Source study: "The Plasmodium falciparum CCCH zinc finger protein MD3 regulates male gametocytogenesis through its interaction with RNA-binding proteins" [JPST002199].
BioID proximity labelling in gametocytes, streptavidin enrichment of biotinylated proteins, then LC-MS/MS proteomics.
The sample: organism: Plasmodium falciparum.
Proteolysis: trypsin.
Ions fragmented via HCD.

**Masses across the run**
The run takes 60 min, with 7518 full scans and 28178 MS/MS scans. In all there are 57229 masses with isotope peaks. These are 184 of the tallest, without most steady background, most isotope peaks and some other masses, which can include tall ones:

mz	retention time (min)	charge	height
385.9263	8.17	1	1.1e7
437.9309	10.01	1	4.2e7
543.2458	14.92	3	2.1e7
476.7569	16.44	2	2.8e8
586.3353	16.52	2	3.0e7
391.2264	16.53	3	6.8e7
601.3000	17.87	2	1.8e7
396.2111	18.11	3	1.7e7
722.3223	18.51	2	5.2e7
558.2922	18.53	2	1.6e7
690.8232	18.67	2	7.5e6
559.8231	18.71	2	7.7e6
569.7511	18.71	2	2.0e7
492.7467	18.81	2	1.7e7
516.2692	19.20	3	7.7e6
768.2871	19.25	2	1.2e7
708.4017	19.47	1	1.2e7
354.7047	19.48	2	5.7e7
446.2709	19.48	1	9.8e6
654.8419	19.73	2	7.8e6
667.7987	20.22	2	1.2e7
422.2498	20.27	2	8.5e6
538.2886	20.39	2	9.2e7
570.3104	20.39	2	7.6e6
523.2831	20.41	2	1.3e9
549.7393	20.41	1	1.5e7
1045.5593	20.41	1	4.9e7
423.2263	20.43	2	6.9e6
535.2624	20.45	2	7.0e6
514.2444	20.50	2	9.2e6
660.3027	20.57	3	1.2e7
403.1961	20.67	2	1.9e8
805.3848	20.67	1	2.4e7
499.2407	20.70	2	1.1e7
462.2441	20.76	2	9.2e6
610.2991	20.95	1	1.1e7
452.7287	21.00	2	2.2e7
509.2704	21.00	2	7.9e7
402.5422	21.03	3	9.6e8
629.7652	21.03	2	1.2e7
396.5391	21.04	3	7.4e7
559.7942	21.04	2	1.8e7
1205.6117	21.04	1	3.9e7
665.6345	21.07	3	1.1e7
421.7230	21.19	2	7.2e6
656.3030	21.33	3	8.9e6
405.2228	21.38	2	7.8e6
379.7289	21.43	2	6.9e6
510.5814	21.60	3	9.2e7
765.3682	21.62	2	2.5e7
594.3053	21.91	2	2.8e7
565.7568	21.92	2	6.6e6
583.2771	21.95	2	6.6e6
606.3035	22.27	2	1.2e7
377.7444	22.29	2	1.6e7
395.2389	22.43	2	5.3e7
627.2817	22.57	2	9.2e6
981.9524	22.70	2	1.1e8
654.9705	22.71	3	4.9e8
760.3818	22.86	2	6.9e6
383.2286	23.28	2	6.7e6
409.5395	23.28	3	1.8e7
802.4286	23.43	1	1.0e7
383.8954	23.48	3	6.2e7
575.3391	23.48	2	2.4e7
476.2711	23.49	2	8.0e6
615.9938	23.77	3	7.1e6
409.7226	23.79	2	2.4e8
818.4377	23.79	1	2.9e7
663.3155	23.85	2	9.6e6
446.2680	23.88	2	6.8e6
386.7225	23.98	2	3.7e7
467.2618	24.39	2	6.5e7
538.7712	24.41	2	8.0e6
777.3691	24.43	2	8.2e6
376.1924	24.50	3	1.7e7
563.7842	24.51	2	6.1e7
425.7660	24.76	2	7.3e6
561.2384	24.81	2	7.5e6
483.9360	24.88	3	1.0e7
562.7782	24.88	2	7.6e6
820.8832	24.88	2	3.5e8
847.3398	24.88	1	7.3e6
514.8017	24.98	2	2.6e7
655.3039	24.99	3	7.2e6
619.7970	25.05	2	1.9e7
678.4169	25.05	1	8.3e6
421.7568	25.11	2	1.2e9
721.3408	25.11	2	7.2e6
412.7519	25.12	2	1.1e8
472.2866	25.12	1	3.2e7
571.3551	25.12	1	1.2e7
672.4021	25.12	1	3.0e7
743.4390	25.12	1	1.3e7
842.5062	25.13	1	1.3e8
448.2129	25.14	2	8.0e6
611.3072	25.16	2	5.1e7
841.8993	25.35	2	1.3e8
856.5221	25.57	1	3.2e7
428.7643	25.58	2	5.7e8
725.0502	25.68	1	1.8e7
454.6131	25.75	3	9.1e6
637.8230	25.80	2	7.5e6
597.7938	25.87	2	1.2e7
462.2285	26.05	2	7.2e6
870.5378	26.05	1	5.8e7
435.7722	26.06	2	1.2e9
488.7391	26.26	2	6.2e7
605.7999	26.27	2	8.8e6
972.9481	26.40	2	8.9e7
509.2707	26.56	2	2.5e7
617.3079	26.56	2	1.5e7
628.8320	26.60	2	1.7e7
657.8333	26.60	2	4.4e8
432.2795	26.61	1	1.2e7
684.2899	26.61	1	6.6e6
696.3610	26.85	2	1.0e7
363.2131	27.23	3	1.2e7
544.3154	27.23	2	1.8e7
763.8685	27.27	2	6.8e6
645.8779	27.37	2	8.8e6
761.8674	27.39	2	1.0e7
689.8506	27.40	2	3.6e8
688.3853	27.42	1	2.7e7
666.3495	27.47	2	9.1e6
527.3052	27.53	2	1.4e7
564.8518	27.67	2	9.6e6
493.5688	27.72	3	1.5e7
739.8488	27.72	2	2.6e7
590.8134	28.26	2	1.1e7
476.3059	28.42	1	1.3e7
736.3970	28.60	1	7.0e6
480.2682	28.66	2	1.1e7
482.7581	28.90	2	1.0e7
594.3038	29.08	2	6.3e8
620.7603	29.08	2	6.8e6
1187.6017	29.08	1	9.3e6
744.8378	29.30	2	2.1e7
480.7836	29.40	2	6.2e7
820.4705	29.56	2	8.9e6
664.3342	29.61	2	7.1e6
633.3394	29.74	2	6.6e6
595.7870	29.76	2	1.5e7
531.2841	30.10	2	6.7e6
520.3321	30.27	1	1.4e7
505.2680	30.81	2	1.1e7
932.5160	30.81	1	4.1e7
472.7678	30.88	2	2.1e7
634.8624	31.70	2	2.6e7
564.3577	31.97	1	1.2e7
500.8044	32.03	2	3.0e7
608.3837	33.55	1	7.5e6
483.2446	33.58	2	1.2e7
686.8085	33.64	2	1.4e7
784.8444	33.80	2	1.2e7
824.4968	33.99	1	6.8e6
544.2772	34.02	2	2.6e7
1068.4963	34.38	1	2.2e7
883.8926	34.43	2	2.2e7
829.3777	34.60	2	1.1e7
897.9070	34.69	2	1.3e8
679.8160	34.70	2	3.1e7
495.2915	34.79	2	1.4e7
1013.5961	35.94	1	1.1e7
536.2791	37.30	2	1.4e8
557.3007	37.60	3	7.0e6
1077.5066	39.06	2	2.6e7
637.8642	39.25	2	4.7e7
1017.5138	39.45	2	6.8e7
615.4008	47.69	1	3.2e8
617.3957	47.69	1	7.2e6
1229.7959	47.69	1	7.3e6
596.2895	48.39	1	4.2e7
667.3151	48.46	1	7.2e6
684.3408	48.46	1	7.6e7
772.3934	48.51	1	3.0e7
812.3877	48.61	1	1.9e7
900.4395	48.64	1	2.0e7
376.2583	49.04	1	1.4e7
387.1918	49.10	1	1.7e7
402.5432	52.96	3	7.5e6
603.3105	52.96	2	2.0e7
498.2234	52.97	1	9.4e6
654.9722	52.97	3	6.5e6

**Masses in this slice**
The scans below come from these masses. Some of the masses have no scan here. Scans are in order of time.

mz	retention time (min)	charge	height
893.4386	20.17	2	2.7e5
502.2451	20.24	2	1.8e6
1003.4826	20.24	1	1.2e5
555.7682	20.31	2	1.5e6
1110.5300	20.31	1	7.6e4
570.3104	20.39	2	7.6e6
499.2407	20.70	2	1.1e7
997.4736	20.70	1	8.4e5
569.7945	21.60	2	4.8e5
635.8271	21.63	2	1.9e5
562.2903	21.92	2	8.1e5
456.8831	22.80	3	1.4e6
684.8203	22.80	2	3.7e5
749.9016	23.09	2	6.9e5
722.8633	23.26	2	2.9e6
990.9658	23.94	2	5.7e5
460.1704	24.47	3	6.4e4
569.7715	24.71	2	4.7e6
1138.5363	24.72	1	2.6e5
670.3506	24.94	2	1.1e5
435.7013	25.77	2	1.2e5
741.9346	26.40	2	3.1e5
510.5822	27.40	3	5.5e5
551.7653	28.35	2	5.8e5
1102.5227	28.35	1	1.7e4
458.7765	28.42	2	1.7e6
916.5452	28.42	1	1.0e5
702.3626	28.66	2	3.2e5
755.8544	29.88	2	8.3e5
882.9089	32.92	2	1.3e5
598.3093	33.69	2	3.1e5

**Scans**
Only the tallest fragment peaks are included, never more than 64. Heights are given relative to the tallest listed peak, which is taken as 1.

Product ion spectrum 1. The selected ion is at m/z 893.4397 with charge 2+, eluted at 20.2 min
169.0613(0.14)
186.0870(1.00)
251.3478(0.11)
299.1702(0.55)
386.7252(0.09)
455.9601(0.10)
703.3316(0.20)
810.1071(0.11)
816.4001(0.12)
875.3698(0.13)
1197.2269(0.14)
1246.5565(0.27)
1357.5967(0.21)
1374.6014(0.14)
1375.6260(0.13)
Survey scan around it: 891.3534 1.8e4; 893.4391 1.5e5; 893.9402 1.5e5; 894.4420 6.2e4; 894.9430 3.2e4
Labelled peaks: 169.0613 -> b2-NH3, 186.0870 -> b2, 299.1702 -> b3, 703.3316 -> y6, 816.4001 -> y7, 1246.5565 -> y11, 1357.5967 -> y12-NH3, 1374.6014 -> y12
Possible peptides:
#1 GQIIQDNSNINNQAEK, highly likely, 90%

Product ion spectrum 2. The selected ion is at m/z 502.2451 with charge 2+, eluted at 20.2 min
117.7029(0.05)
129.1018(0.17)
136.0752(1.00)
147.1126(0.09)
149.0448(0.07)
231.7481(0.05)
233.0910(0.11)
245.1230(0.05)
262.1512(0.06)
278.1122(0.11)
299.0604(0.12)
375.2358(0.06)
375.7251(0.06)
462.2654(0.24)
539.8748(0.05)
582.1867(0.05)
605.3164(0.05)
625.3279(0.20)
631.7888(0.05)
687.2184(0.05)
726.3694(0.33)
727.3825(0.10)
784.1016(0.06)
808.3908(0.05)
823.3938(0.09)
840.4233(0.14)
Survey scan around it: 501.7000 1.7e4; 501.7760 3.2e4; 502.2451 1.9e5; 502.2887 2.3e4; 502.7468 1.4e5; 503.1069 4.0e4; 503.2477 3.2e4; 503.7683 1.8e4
Labelled peaks: 136.0752 -> Y immonium, 245.1230 -> y2-NH3, 262.1512 -> y2, 278.1122 -> b2, 375.2358 -> y3, 462.2654 -> y4, 625.3279 -> y5, 726.3694 -> y6, 823.3938 -> y7-NH3, 840.4233 -> y7
Possible peptides:
#1 YNTYSISR, almost certain, 99%

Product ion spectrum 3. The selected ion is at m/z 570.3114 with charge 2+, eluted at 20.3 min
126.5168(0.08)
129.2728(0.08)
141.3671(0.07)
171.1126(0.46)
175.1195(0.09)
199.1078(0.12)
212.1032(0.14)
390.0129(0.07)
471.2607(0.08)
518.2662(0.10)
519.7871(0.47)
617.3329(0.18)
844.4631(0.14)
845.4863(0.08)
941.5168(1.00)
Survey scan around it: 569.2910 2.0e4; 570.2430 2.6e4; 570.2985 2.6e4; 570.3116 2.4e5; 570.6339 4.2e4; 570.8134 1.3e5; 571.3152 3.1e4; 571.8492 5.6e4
Labelled peaks: 171.1126 -> a2, 175.1195 -> y1, 199.1078 -> b2, 212.1032 -> internal PN, 471.2607 -> y8^2+, 518.2662 -> y4, 519.7871 -> y9^2+, 617.3329 -> y5, 844.4631 -> y7, 941.5168 -> y8
Possible peptides:
#1 TPPNIVNTQR, almost certain, 99%

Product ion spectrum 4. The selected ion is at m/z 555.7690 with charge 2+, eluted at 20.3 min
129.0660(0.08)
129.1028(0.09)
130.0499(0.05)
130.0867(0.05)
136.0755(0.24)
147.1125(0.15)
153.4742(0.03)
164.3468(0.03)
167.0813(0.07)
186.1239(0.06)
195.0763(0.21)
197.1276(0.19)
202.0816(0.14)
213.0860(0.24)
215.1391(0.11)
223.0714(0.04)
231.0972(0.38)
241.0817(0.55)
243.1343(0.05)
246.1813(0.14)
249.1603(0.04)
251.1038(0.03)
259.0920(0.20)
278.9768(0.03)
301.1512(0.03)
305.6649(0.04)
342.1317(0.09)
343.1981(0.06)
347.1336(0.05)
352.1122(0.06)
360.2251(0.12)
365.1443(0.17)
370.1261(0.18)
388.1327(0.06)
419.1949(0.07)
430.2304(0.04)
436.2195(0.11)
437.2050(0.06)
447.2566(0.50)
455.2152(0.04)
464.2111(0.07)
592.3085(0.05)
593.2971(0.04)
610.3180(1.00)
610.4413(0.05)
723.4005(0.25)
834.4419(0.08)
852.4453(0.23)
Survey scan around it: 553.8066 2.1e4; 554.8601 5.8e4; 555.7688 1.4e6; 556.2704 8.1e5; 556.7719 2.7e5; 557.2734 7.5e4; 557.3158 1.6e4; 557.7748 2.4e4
Labelled peaks: 129.1028 -> y1-H2O, 130.0867 -> y1-NH3, 136.0755 -> Y immonium, 147.1125 -> y1, 202.0816 -> internal SN, 215.1391 -> internal EI-CO, 231.0972 -> a2, 241.0817 -> b2-H2O, 243.1343 -> internal EI, 246.1813 -> y2, 251.1038 -> internal YS, 259.0920 -> b2, 301.1512 -> internal SNV, 305.6649 -> y5^2+, 343.1981 -> y3-NH3, 347.1336 -> internal YSN-H2O, 360.2251 -> y3, 365.1443 -> internal YSN, 370.1261 -> b3-H2O, 388.1327 -> b3, 430.2304 -> y4-NH3, 447.2566 -> y4, 464.2111 -> internal YSNV, 592.3085 -> y5-H2O, 593.2971 -> y5-NH3, 610.3180 -> y5, 723.4005 -> y6, 834.4419 -> y7-H2O, 852.4453 -> y7
Possible peptides:
#1 EEEIYSNVK, almost certain, 99%

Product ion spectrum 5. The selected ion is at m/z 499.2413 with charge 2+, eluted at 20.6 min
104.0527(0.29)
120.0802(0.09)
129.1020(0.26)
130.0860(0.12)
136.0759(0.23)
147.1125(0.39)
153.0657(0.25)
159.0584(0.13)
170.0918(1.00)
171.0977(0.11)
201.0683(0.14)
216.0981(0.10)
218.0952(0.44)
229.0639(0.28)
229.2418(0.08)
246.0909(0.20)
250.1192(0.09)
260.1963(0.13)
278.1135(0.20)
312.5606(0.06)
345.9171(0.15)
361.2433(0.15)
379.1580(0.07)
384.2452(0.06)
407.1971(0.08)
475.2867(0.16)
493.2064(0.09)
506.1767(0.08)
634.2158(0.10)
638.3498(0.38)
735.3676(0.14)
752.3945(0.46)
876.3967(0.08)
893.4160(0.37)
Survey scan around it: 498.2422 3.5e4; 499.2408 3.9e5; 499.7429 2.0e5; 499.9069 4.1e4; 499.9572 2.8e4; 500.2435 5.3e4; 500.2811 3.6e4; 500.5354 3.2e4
Labelled peaks: 104.0527 -> M immonium, 129.1020 -> y1-H2O, 130.0860 -> y1-NH3, 136.0759 -> Y immonium, 147.1125 -> y1, 216.0981 -> internal NT, 218.0952 -> a2, 229.0639 -> b2-NH3, 246.0909 -> b2, 250.1192 -> internal NY-CO, 260.1963 -> y2, 278.1135 -> internal NY, 361.2433 -> y3, 379.1580 -> internal YNT, 475.2867 -> y4, 493.2064 -> internal NYNT, 638.3498 -> y5, 735.3676 -> y6-NH3, 752.3945 -> y6
Possible peptides:
#1 NMNYNTLK, almost certain, 99%

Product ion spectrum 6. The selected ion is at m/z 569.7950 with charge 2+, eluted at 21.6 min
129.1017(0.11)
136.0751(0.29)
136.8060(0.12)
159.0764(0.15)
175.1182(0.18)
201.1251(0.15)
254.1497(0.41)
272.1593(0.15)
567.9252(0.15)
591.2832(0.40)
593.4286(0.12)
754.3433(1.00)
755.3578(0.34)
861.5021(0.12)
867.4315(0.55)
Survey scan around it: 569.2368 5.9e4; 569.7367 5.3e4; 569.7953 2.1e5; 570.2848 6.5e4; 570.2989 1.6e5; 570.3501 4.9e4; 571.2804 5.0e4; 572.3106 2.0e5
Labelled peaks: 136.0751 -> Y immonium, 159.0764 -> b2, 175.1182 -> y1, 254.1497 -> b3-H2O, 272.1593 -> b3, 591.2832 -> y5, 754.3433 -> y6, 867.4315 -> y7
Possible peptides:
#1 ASILYSQSNR, almost certain, 99%

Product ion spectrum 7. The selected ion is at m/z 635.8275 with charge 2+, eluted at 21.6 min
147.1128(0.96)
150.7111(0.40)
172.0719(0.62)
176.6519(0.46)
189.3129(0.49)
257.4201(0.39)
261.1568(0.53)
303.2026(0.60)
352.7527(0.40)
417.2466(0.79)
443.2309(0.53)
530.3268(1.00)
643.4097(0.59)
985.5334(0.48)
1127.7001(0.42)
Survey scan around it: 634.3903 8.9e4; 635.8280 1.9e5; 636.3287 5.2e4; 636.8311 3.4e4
Labelled peaks: 147.1128 -> y1, 172.0719 -> b2, 303.2026 -> y3, 417.2466 -> y4, 530.3268 -> y5, 643.4097 -> y6, 985.5334 -> y9
Possible peptides:
#1 NGNNNNIINGVK, almost certain, 99%

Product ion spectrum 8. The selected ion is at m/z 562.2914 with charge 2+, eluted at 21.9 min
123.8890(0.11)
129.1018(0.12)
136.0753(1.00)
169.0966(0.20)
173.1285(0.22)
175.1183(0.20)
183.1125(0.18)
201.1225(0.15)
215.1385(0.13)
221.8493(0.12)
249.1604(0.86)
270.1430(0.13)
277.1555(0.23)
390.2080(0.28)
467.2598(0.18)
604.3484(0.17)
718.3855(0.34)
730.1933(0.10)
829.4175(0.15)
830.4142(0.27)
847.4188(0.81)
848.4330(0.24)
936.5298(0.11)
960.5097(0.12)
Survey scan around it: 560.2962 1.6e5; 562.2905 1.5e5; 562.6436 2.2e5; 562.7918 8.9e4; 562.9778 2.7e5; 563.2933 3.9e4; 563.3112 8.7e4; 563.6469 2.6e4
Labelled peaks: 136.0753 -> Y immonium, 175.1183 -> y1, 215.1385 -> internal TI, 249.1604 -> a2, 277.1555 -> b2, 390.2080 -> y3, 604.3484 -> y5, 718.3855 -> y6, 829.4175 -> y7-H2O, 830.4142 -> y7-NH3, 847.4188 -> y7, 960.5097 -> y8
Possible peptides:
#1 YLENTITNR, almost certain, 99%

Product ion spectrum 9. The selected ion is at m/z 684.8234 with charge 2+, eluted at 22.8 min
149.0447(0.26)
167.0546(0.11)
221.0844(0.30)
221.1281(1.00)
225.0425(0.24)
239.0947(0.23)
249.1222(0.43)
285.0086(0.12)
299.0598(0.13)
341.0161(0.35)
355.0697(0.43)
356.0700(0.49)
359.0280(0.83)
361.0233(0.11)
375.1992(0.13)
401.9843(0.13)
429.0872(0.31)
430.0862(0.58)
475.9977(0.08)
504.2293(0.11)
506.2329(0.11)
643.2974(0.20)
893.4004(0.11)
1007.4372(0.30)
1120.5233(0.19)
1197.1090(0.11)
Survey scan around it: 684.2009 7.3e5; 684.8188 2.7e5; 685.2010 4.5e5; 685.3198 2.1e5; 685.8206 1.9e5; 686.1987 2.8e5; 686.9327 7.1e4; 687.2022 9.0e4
Labelled peaks: 221.1281 -> a2, 249.1222 -> b2, 375.1992 -> y3, 504.2293 -> y8^2+, 506.2329 -> y4, 643.2974 -> y5, 893.4004 -> y7, 1007.4372 -> y8, 1120.5233 -> y9
Possible peptides:
#1 TFINSYHMNNK, almost certain, 99%

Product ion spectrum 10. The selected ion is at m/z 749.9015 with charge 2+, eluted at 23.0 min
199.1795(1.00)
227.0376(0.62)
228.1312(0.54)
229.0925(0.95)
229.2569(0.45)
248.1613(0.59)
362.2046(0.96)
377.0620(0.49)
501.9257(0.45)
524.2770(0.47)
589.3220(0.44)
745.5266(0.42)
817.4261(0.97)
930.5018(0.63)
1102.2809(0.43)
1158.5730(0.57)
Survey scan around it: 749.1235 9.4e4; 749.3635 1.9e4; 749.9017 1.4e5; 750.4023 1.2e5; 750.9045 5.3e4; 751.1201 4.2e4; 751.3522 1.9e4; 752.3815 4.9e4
Labelled peaks: 199.1795 -> a2, 229.0925 -> internal NN, 248.1613 -> y2, 362.2046 -> y3, 589.3220 -> y5, 817.4261 -> y7, 930.5018 -> y8, 1158.5730 -> y10
Possible peptides:
#1 LLNNNINNNINTK, almost certain, 99%

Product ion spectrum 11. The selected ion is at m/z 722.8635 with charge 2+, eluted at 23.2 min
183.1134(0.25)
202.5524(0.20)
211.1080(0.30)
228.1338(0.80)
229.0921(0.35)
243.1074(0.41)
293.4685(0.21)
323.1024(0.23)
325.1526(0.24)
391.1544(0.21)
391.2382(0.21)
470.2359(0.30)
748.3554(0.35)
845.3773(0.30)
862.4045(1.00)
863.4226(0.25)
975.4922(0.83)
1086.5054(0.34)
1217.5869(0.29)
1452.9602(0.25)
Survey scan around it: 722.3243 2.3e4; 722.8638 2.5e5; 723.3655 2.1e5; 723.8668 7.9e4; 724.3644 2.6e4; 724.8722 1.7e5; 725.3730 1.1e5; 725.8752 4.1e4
Labelled peaks: 211.1080 -> b2-NH3, 228.1338 -> b2, 229.0921 -> internal NN, 243.1074 -> internal NQ, 325.1526 -> b3-NH3, 391.2382 -> y3, 470.2359 -> b4, 748.3554 -> y6, 845.3773 -> y7-NH3, 862.4045 -> y7, 975.4922 -> y8, 1086.5054 -> y9-NH3, 1217.5869 -> y10
Possible peptides:
#1 INNQLNNNEMIK, highly likely, 90%

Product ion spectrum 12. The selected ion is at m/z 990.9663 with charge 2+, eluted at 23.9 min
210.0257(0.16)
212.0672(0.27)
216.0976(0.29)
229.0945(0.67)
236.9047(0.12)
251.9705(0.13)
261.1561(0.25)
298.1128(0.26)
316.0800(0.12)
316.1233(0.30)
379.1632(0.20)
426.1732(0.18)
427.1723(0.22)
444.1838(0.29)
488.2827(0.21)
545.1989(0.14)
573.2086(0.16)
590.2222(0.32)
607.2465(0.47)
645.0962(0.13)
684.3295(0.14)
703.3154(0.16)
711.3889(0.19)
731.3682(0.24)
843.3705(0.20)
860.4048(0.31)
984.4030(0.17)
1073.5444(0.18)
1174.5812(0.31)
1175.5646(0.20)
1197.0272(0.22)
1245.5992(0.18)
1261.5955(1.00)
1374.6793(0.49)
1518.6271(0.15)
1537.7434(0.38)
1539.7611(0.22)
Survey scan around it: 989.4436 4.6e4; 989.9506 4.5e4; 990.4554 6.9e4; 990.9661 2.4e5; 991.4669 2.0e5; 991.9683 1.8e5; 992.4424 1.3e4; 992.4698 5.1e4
Labelled peaks: 212.0672 -> b2-NH3, 216.0976 -> internal SQ, 229.0945 -> b2, 261.1561 -> y2, 298.1128 -> b3-H2O, 316.1233 -> b3, 379.1632 -> internal SQY, 426.1732 -> b4-H2O, 444.1838 -> b4, 488.2827 -> y4, 590.2222 -> b5-NH3, 607.2465 -> b5, 703.3154 -> b6-NH3, 731.3682 -> y6, 843.3705 -> y7-NH3, 860.4048 -> y7, 1174.5812 -> y10, 1261.5955 -> y11, 1374.6793 -> y12, 1537.7434 -> y13
Possible peptides:
#1 NNSQYISTNVENENLNK, almost certain, 99%

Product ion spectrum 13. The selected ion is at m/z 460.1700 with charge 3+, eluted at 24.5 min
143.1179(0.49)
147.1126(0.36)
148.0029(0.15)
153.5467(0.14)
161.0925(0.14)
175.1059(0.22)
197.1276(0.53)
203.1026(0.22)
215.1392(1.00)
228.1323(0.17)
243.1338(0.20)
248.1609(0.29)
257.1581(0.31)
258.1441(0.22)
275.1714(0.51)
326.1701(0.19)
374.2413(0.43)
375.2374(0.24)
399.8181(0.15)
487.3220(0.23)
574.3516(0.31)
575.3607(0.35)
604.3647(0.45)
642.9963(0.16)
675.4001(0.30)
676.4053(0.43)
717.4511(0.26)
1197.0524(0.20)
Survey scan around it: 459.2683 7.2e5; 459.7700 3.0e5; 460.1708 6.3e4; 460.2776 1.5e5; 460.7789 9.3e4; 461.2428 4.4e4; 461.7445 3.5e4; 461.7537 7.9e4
Labelled peaks: nothing assigned
Possible peptides: no confident match

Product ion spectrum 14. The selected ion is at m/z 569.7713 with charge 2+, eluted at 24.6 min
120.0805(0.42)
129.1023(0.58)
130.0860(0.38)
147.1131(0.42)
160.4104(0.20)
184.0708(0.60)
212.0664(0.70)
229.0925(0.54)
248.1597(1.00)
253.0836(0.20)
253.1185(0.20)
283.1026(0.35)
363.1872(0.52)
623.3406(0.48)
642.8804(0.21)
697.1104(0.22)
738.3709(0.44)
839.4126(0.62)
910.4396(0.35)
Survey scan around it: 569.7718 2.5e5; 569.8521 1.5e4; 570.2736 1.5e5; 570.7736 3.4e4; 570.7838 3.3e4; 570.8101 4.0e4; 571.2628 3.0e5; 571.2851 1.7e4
Labelled peaks: 120.0805 -> F immonium, 129.1023 -> y1-H2O, 130.0860 -> y1-NH3, 147.1131 -> y1, 212.0664 -> b2-NH3, 229.0925 -> b2, 248.1597 -> y2, 283.1026 -> b3-NH3, 363.1872 -> y3, 623.3406 -> y5, 738.3709 -> y6, 839.4126 -> y7, 910.4396 -> y8
Possible peptides:
#1 NNATDFIDTK, almost certain, 99%

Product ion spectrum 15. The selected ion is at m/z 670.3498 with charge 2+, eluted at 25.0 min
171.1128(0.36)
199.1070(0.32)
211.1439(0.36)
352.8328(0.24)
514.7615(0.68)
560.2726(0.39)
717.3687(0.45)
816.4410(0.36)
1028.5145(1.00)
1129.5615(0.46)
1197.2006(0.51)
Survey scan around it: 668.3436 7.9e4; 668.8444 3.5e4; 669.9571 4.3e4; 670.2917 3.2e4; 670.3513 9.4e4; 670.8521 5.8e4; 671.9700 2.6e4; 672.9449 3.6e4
Labelled peaks: 171.1128 -> internal PT-CO, 199.1070 -> internal PT, 211.1439 -> b2, 514.7615 -> y9^2+, 717.3687 -> y6, 816.4410 -> y7, 1028.5145 -> y9, 1129.5615 -> y10
Possible peptides:
#1 LPTPDVNNSINR, highly likely, 90%

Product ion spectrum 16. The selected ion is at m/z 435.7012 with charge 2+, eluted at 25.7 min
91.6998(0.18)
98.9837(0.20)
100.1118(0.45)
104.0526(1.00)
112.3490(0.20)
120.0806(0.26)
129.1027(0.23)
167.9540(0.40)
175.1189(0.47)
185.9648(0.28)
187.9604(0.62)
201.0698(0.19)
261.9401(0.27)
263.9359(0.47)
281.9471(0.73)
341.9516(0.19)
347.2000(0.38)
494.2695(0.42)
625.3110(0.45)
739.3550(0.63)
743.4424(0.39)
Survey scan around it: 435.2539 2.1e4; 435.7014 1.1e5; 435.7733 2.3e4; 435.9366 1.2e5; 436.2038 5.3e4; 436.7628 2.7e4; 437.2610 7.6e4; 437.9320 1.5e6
Labelled peaks: 104.0526 -> M immonium, 120.0806 -> F immonium, 175.1189 -> y1, 347.2000 -> y3, 494.2695 -> y4, 625.3110 -> y5, 739.3550 -> y6
Possible peptides:
#1 MNMFTAR, almost certain, 99%

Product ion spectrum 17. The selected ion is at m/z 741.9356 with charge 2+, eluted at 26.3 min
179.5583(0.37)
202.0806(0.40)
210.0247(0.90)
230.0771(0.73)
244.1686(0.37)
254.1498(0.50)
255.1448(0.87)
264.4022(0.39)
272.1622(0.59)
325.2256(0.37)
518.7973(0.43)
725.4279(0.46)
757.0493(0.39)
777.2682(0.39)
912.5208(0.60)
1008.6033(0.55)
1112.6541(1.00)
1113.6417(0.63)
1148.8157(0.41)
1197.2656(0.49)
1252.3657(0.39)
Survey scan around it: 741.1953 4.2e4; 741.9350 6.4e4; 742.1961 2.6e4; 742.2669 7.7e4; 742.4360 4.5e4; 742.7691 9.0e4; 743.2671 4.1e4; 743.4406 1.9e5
Labelled peaks: nothing assigned
Possible peptides: no peptide assigned

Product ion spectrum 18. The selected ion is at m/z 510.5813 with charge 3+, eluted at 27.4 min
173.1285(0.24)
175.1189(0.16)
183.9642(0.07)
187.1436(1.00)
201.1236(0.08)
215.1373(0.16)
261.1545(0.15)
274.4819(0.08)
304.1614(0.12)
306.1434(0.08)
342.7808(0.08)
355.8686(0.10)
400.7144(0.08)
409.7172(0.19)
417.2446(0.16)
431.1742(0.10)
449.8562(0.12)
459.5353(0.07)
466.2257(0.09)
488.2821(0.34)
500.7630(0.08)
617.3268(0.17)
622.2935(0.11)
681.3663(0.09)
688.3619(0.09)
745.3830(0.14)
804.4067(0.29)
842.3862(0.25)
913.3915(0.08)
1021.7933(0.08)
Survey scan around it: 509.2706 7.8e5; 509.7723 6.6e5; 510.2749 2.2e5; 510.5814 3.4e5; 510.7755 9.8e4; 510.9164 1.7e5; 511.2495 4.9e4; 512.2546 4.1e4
Labelled peaks: nothing assigned
Possible peptides: none found

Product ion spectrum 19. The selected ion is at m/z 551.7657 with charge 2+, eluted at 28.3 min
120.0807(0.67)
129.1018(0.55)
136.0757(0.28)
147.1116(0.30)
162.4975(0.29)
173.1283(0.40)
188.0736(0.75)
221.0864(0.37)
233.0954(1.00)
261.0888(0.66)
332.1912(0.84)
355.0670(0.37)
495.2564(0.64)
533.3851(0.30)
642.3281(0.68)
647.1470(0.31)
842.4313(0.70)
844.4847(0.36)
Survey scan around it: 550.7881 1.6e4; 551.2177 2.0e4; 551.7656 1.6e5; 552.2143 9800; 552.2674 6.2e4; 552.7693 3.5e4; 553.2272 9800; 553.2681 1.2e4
Labelled peaks: 120.0807 -> F immonium, 129.1018 -> y1-H2O, 136.0757 -> Y immonium, 147.1116 -> y1, 233.0954 -> a2, 261.0888 -> b2, 332.1912 -> y3, 495.2564 -> y4, 642.3281 -> y5, 842.4313 -> y7
Possible peptides:
#1 MESIFYGQK, almost certain, 99%

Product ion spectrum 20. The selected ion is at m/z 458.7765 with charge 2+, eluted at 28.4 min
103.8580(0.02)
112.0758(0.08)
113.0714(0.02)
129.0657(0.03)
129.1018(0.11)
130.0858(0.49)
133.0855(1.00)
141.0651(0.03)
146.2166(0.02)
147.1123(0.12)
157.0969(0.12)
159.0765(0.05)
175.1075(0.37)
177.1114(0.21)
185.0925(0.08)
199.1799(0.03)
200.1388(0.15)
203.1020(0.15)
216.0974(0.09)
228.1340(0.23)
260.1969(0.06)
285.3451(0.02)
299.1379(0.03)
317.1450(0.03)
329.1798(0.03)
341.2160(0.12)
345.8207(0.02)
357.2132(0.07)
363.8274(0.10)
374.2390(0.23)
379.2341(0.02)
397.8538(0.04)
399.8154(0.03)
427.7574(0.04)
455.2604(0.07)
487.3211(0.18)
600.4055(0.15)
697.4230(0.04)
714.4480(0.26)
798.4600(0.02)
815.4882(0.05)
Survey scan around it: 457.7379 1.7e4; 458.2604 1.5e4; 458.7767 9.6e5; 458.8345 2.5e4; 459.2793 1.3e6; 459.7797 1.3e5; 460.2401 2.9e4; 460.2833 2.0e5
Labelled peaks: 129.1018 -> y1-H2O, 130.0858 -> y1-NH3, 147.1123 -> y1, 175.1075 -> a2, 185.0925 -> b2-H2O, 200.1388 -> internal NL-CO, 203.1020 -> b2, 216.0974 -> internal TN, 228.1340 -> internal NL, 260.1969 -> y2, 317.1450 -> b3, 329.1798 -> internal TNL, 341.2160 -> internal NLI, 357.2132 -> y3-NH3, 374.2390 -> y3, 455.2604 -> internal NLIN, 487.3211 -> y4, 600.4055 -> y5, 697.4230 -> y6-NH3, 714.4480 -> y6, 815.4882 -> y7
Possible peptides:
#1 TTNLINLK, almost certain, 99%

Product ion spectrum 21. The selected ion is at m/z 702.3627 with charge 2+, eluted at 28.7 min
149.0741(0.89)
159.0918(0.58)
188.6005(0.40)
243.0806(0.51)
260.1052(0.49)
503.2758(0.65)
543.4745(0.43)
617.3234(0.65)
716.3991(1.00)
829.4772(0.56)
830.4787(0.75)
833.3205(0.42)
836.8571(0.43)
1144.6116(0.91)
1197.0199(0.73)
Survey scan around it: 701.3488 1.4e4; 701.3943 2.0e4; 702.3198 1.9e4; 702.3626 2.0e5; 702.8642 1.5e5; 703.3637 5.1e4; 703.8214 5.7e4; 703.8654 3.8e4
Labelled peaks: 243.0806 -> b2-NH3, 260.1052 -> b2, 503.2758 -> y4, 617.3234 -> y5, 716.3991 -> y6, 829.4772 -> y7, 1144.6116 -> y10
Possible peptides:
#1 MQSDIIVNQDLK, highly likely, 90%

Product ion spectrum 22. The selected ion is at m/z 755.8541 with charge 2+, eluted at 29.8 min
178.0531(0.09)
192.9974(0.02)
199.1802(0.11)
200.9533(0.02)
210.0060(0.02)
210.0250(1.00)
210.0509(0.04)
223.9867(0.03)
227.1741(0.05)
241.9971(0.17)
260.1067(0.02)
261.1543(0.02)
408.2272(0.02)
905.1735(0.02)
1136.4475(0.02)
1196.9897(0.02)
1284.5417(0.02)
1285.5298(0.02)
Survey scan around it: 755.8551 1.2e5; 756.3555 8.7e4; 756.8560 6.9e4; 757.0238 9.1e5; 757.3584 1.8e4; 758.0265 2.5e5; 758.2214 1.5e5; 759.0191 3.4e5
Labelled peaks: 199.1802 -> a2, 227.1741 -> b2, 261.1543 -> y2, 408.2272 -> y3, 1136.4475 -> y9-NH3, 1284.5417 -> y10
Possible peptides:
#1 LIMQENENMFNK, highly likely, 90%

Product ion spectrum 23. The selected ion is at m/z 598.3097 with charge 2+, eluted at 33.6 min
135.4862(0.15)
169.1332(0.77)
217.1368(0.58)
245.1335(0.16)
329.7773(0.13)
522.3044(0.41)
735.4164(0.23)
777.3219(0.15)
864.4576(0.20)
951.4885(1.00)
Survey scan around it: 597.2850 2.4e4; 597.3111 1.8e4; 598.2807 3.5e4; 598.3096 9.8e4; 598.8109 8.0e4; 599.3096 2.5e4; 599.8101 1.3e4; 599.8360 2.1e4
Labelled peaks: 217.1368 -> a2, 245.1335 -> b2, 522.3044 -> y4, 735.4164 -> y6, 864.4576 -> y7, 951.4885 -> y8
Possible peptides:
#1 LMSENVSLFR, highly likely, 90%

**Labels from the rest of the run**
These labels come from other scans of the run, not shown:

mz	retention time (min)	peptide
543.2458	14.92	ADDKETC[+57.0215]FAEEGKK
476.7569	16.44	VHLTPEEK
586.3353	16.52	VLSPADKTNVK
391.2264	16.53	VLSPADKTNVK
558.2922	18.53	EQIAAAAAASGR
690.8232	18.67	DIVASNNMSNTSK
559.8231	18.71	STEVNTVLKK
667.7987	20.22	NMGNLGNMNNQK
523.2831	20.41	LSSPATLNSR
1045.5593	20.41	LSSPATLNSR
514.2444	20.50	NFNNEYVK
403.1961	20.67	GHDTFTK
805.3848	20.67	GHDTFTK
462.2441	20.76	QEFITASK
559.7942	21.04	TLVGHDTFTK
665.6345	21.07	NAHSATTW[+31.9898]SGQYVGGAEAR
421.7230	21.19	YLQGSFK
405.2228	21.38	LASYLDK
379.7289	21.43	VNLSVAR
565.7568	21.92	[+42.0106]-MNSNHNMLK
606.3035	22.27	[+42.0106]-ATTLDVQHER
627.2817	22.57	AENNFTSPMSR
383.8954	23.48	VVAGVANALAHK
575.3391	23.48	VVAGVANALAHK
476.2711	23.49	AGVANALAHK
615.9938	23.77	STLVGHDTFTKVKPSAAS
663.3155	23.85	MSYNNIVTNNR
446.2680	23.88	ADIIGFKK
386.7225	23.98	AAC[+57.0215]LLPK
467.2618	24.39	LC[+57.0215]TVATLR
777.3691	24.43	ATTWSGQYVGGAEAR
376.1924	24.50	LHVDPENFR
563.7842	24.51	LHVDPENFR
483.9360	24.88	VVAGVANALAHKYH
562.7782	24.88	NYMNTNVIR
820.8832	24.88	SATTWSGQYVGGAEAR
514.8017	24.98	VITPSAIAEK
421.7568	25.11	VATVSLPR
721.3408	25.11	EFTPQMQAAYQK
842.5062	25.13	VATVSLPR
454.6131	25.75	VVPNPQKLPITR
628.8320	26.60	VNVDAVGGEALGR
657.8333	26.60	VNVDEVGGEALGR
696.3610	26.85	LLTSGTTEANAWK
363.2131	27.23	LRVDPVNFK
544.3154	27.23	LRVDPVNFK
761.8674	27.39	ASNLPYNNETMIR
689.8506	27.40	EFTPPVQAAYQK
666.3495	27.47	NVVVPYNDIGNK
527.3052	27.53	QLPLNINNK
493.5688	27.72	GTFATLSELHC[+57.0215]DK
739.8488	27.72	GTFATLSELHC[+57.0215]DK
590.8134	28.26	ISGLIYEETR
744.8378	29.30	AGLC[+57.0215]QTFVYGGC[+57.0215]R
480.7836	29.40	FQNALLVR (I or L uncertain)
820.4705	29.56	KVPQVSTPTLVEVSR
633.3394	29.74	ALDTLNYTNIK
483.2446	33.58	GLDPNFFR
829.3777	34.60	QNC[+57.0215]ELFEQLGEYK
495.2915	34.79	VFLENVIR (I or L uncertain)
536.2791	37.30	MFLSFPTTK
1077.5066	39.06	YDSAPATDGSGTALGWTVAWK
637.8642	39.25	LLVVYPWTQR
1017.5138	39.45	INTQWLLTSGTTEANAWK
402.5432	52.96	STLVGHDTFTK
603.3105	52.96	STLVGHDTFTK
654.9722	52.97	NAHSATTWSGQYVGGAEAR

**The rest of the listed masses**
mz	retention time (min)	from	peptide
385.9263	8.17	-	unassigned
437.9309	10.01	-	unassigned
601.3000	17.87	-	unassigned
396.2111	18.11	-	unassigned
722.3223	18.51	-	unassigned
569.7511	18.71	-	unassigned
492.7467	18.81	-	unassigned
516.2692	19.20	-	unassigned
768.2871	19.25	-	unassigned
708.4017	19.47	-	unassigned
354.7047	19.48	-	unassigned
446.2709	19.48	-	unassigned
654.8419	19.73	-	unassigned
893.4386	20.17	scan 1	GQIIQDNSNINNQAEK
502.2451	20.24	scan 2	YNTYSISR
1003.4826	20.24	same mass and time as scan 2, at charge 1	YNTYSISR
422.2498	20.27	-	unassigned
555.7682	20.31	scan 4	EEEIYSNVK
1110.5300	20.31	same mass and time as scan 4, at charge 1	EEEIYSNVK
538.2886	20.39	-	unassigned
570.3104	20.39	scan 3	TPPNIVNTQR
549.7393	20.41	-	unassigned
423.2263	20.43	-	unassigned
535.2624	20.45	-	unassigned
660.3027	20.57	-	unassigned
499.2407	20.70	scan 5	NMNYNTLK
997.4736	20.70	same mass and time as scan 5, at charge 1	NMNYNTLK
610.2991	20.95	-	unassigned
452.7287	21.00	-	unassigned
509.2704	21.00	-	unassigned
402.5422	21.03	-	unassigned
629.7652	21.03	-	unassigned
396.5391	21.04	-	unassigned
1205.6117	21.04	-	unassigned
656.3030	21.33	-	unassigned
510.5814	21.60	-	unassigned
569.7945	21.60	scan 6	ASILYSQSNR
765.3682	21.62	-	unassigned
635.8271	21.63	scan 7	NGNNNNIINGVK
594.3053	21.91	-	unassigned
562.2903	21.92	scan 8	YLENTITNR
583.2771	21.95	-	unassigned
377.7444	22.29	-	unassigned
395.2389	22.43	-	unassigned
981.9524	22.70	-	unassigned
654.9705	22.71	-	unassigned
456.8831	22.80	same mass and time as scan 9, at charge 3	TFINSYHMNNK
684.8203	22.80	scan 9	TFINSYHMNNK
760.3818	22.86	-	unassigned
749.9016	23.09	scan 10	LLNNNINNNINTK
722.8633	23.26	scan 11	INNQLNNNEMIK
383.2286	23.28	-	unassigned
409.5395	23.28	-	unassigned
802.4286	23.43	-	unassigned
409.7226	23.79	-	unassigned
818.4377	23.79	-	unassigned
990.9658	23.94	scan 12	NNSQYISTNVENENLNK
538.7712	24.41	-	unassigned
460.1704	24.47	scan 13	unassigned
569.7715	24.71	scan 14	NNATDFIDTK
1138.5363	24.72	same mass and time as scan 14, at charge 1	NNATDFIDTK
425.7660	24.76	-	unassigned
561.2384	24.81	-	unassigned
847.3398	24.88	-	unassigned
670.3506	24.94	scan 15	LPTPDVNNSINR
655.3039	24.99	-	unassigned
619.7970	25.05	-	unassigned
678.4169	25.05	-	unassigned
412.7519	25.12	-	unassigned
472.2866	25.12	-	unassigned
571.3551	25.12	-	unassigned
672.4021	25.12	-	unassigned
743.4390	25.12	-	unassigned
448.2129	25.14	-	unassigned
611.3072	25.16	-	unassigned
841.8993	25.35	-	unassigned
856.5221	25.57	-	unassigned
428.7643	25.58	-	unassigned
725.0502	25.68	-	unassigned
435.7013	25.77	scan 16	MNMFTAR
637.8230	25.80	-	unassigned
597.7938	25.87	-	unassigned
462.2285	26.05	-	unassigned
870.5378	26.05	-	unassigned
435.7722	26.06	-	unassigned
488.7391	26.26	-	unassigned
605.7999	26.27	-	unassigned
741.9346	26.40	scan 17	unassigned
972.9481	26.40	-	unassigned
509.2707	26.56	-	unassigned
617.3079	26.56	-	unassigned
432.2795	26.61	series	likely a PEG-type polymer or detergent, in a series 44.026 Da apart in neutral mass
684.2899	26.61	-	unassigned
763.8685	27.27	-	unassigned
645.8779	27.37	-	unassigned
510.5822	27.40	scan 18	unassigned
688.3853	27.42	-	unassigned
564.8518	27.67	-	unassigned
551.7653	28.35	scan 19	MESIFYGQK
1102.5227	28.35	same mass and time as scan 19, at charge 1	MESIFYGQK
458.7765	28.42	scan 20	TTNLINLK
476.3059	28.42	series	likely a PEG-type polymer or detergent, in a series 44.026 Da apart in neutral mass
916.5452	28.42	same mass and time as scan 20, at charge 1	TTNLINLK
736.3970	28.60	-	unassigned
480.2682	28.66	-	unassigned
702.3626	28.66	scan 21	MQSDIIVNQDLK
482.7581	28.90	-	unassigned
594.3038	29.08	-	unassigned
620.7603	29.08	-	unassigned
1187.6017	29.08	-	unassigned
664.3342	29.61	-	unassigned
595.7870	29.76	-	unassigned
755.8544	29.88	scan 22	LIMQENENMFNK
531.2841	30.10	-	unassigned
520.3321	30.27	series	likely a PEG-type polymer or detergent, in a series 44.026 Da apart in neutral mass
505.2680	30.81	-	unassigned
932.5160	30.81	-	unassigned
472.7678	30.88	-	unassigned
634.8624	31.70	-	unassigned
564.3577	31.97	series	likely a PEG-type polymer or detergent, in a series 44.026 Da apart in neutral mass
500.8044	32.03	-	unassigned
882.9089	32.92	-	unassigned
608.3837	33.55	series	likely a PEG-type polymer or detergent, in a series 44.026 Da apart in neutral mass
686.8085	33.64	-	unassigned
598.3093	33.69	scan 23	LMSENVSLFR
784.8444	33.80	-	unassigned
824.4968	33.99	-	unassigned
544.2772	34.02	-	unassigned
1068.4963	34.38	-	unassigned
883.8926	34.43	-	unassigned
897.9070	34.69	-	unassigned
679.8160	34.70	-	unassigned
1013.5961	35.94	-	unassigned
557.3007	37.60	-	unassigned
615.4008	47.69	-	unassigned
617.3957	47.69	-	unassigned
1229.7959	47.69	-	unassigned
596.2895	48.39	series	likely a PEG-type polymer or detergent, in a series 44.026 Da apart in neutral mass
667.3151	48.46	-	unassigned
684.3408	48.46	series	likely a PEG-type polymer or detergent, in a series 44.026 Da apart in neutral mass
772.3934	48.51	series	likely a PEG-type polymer or detergent, in a series 44.026 Da apart in neutral mass
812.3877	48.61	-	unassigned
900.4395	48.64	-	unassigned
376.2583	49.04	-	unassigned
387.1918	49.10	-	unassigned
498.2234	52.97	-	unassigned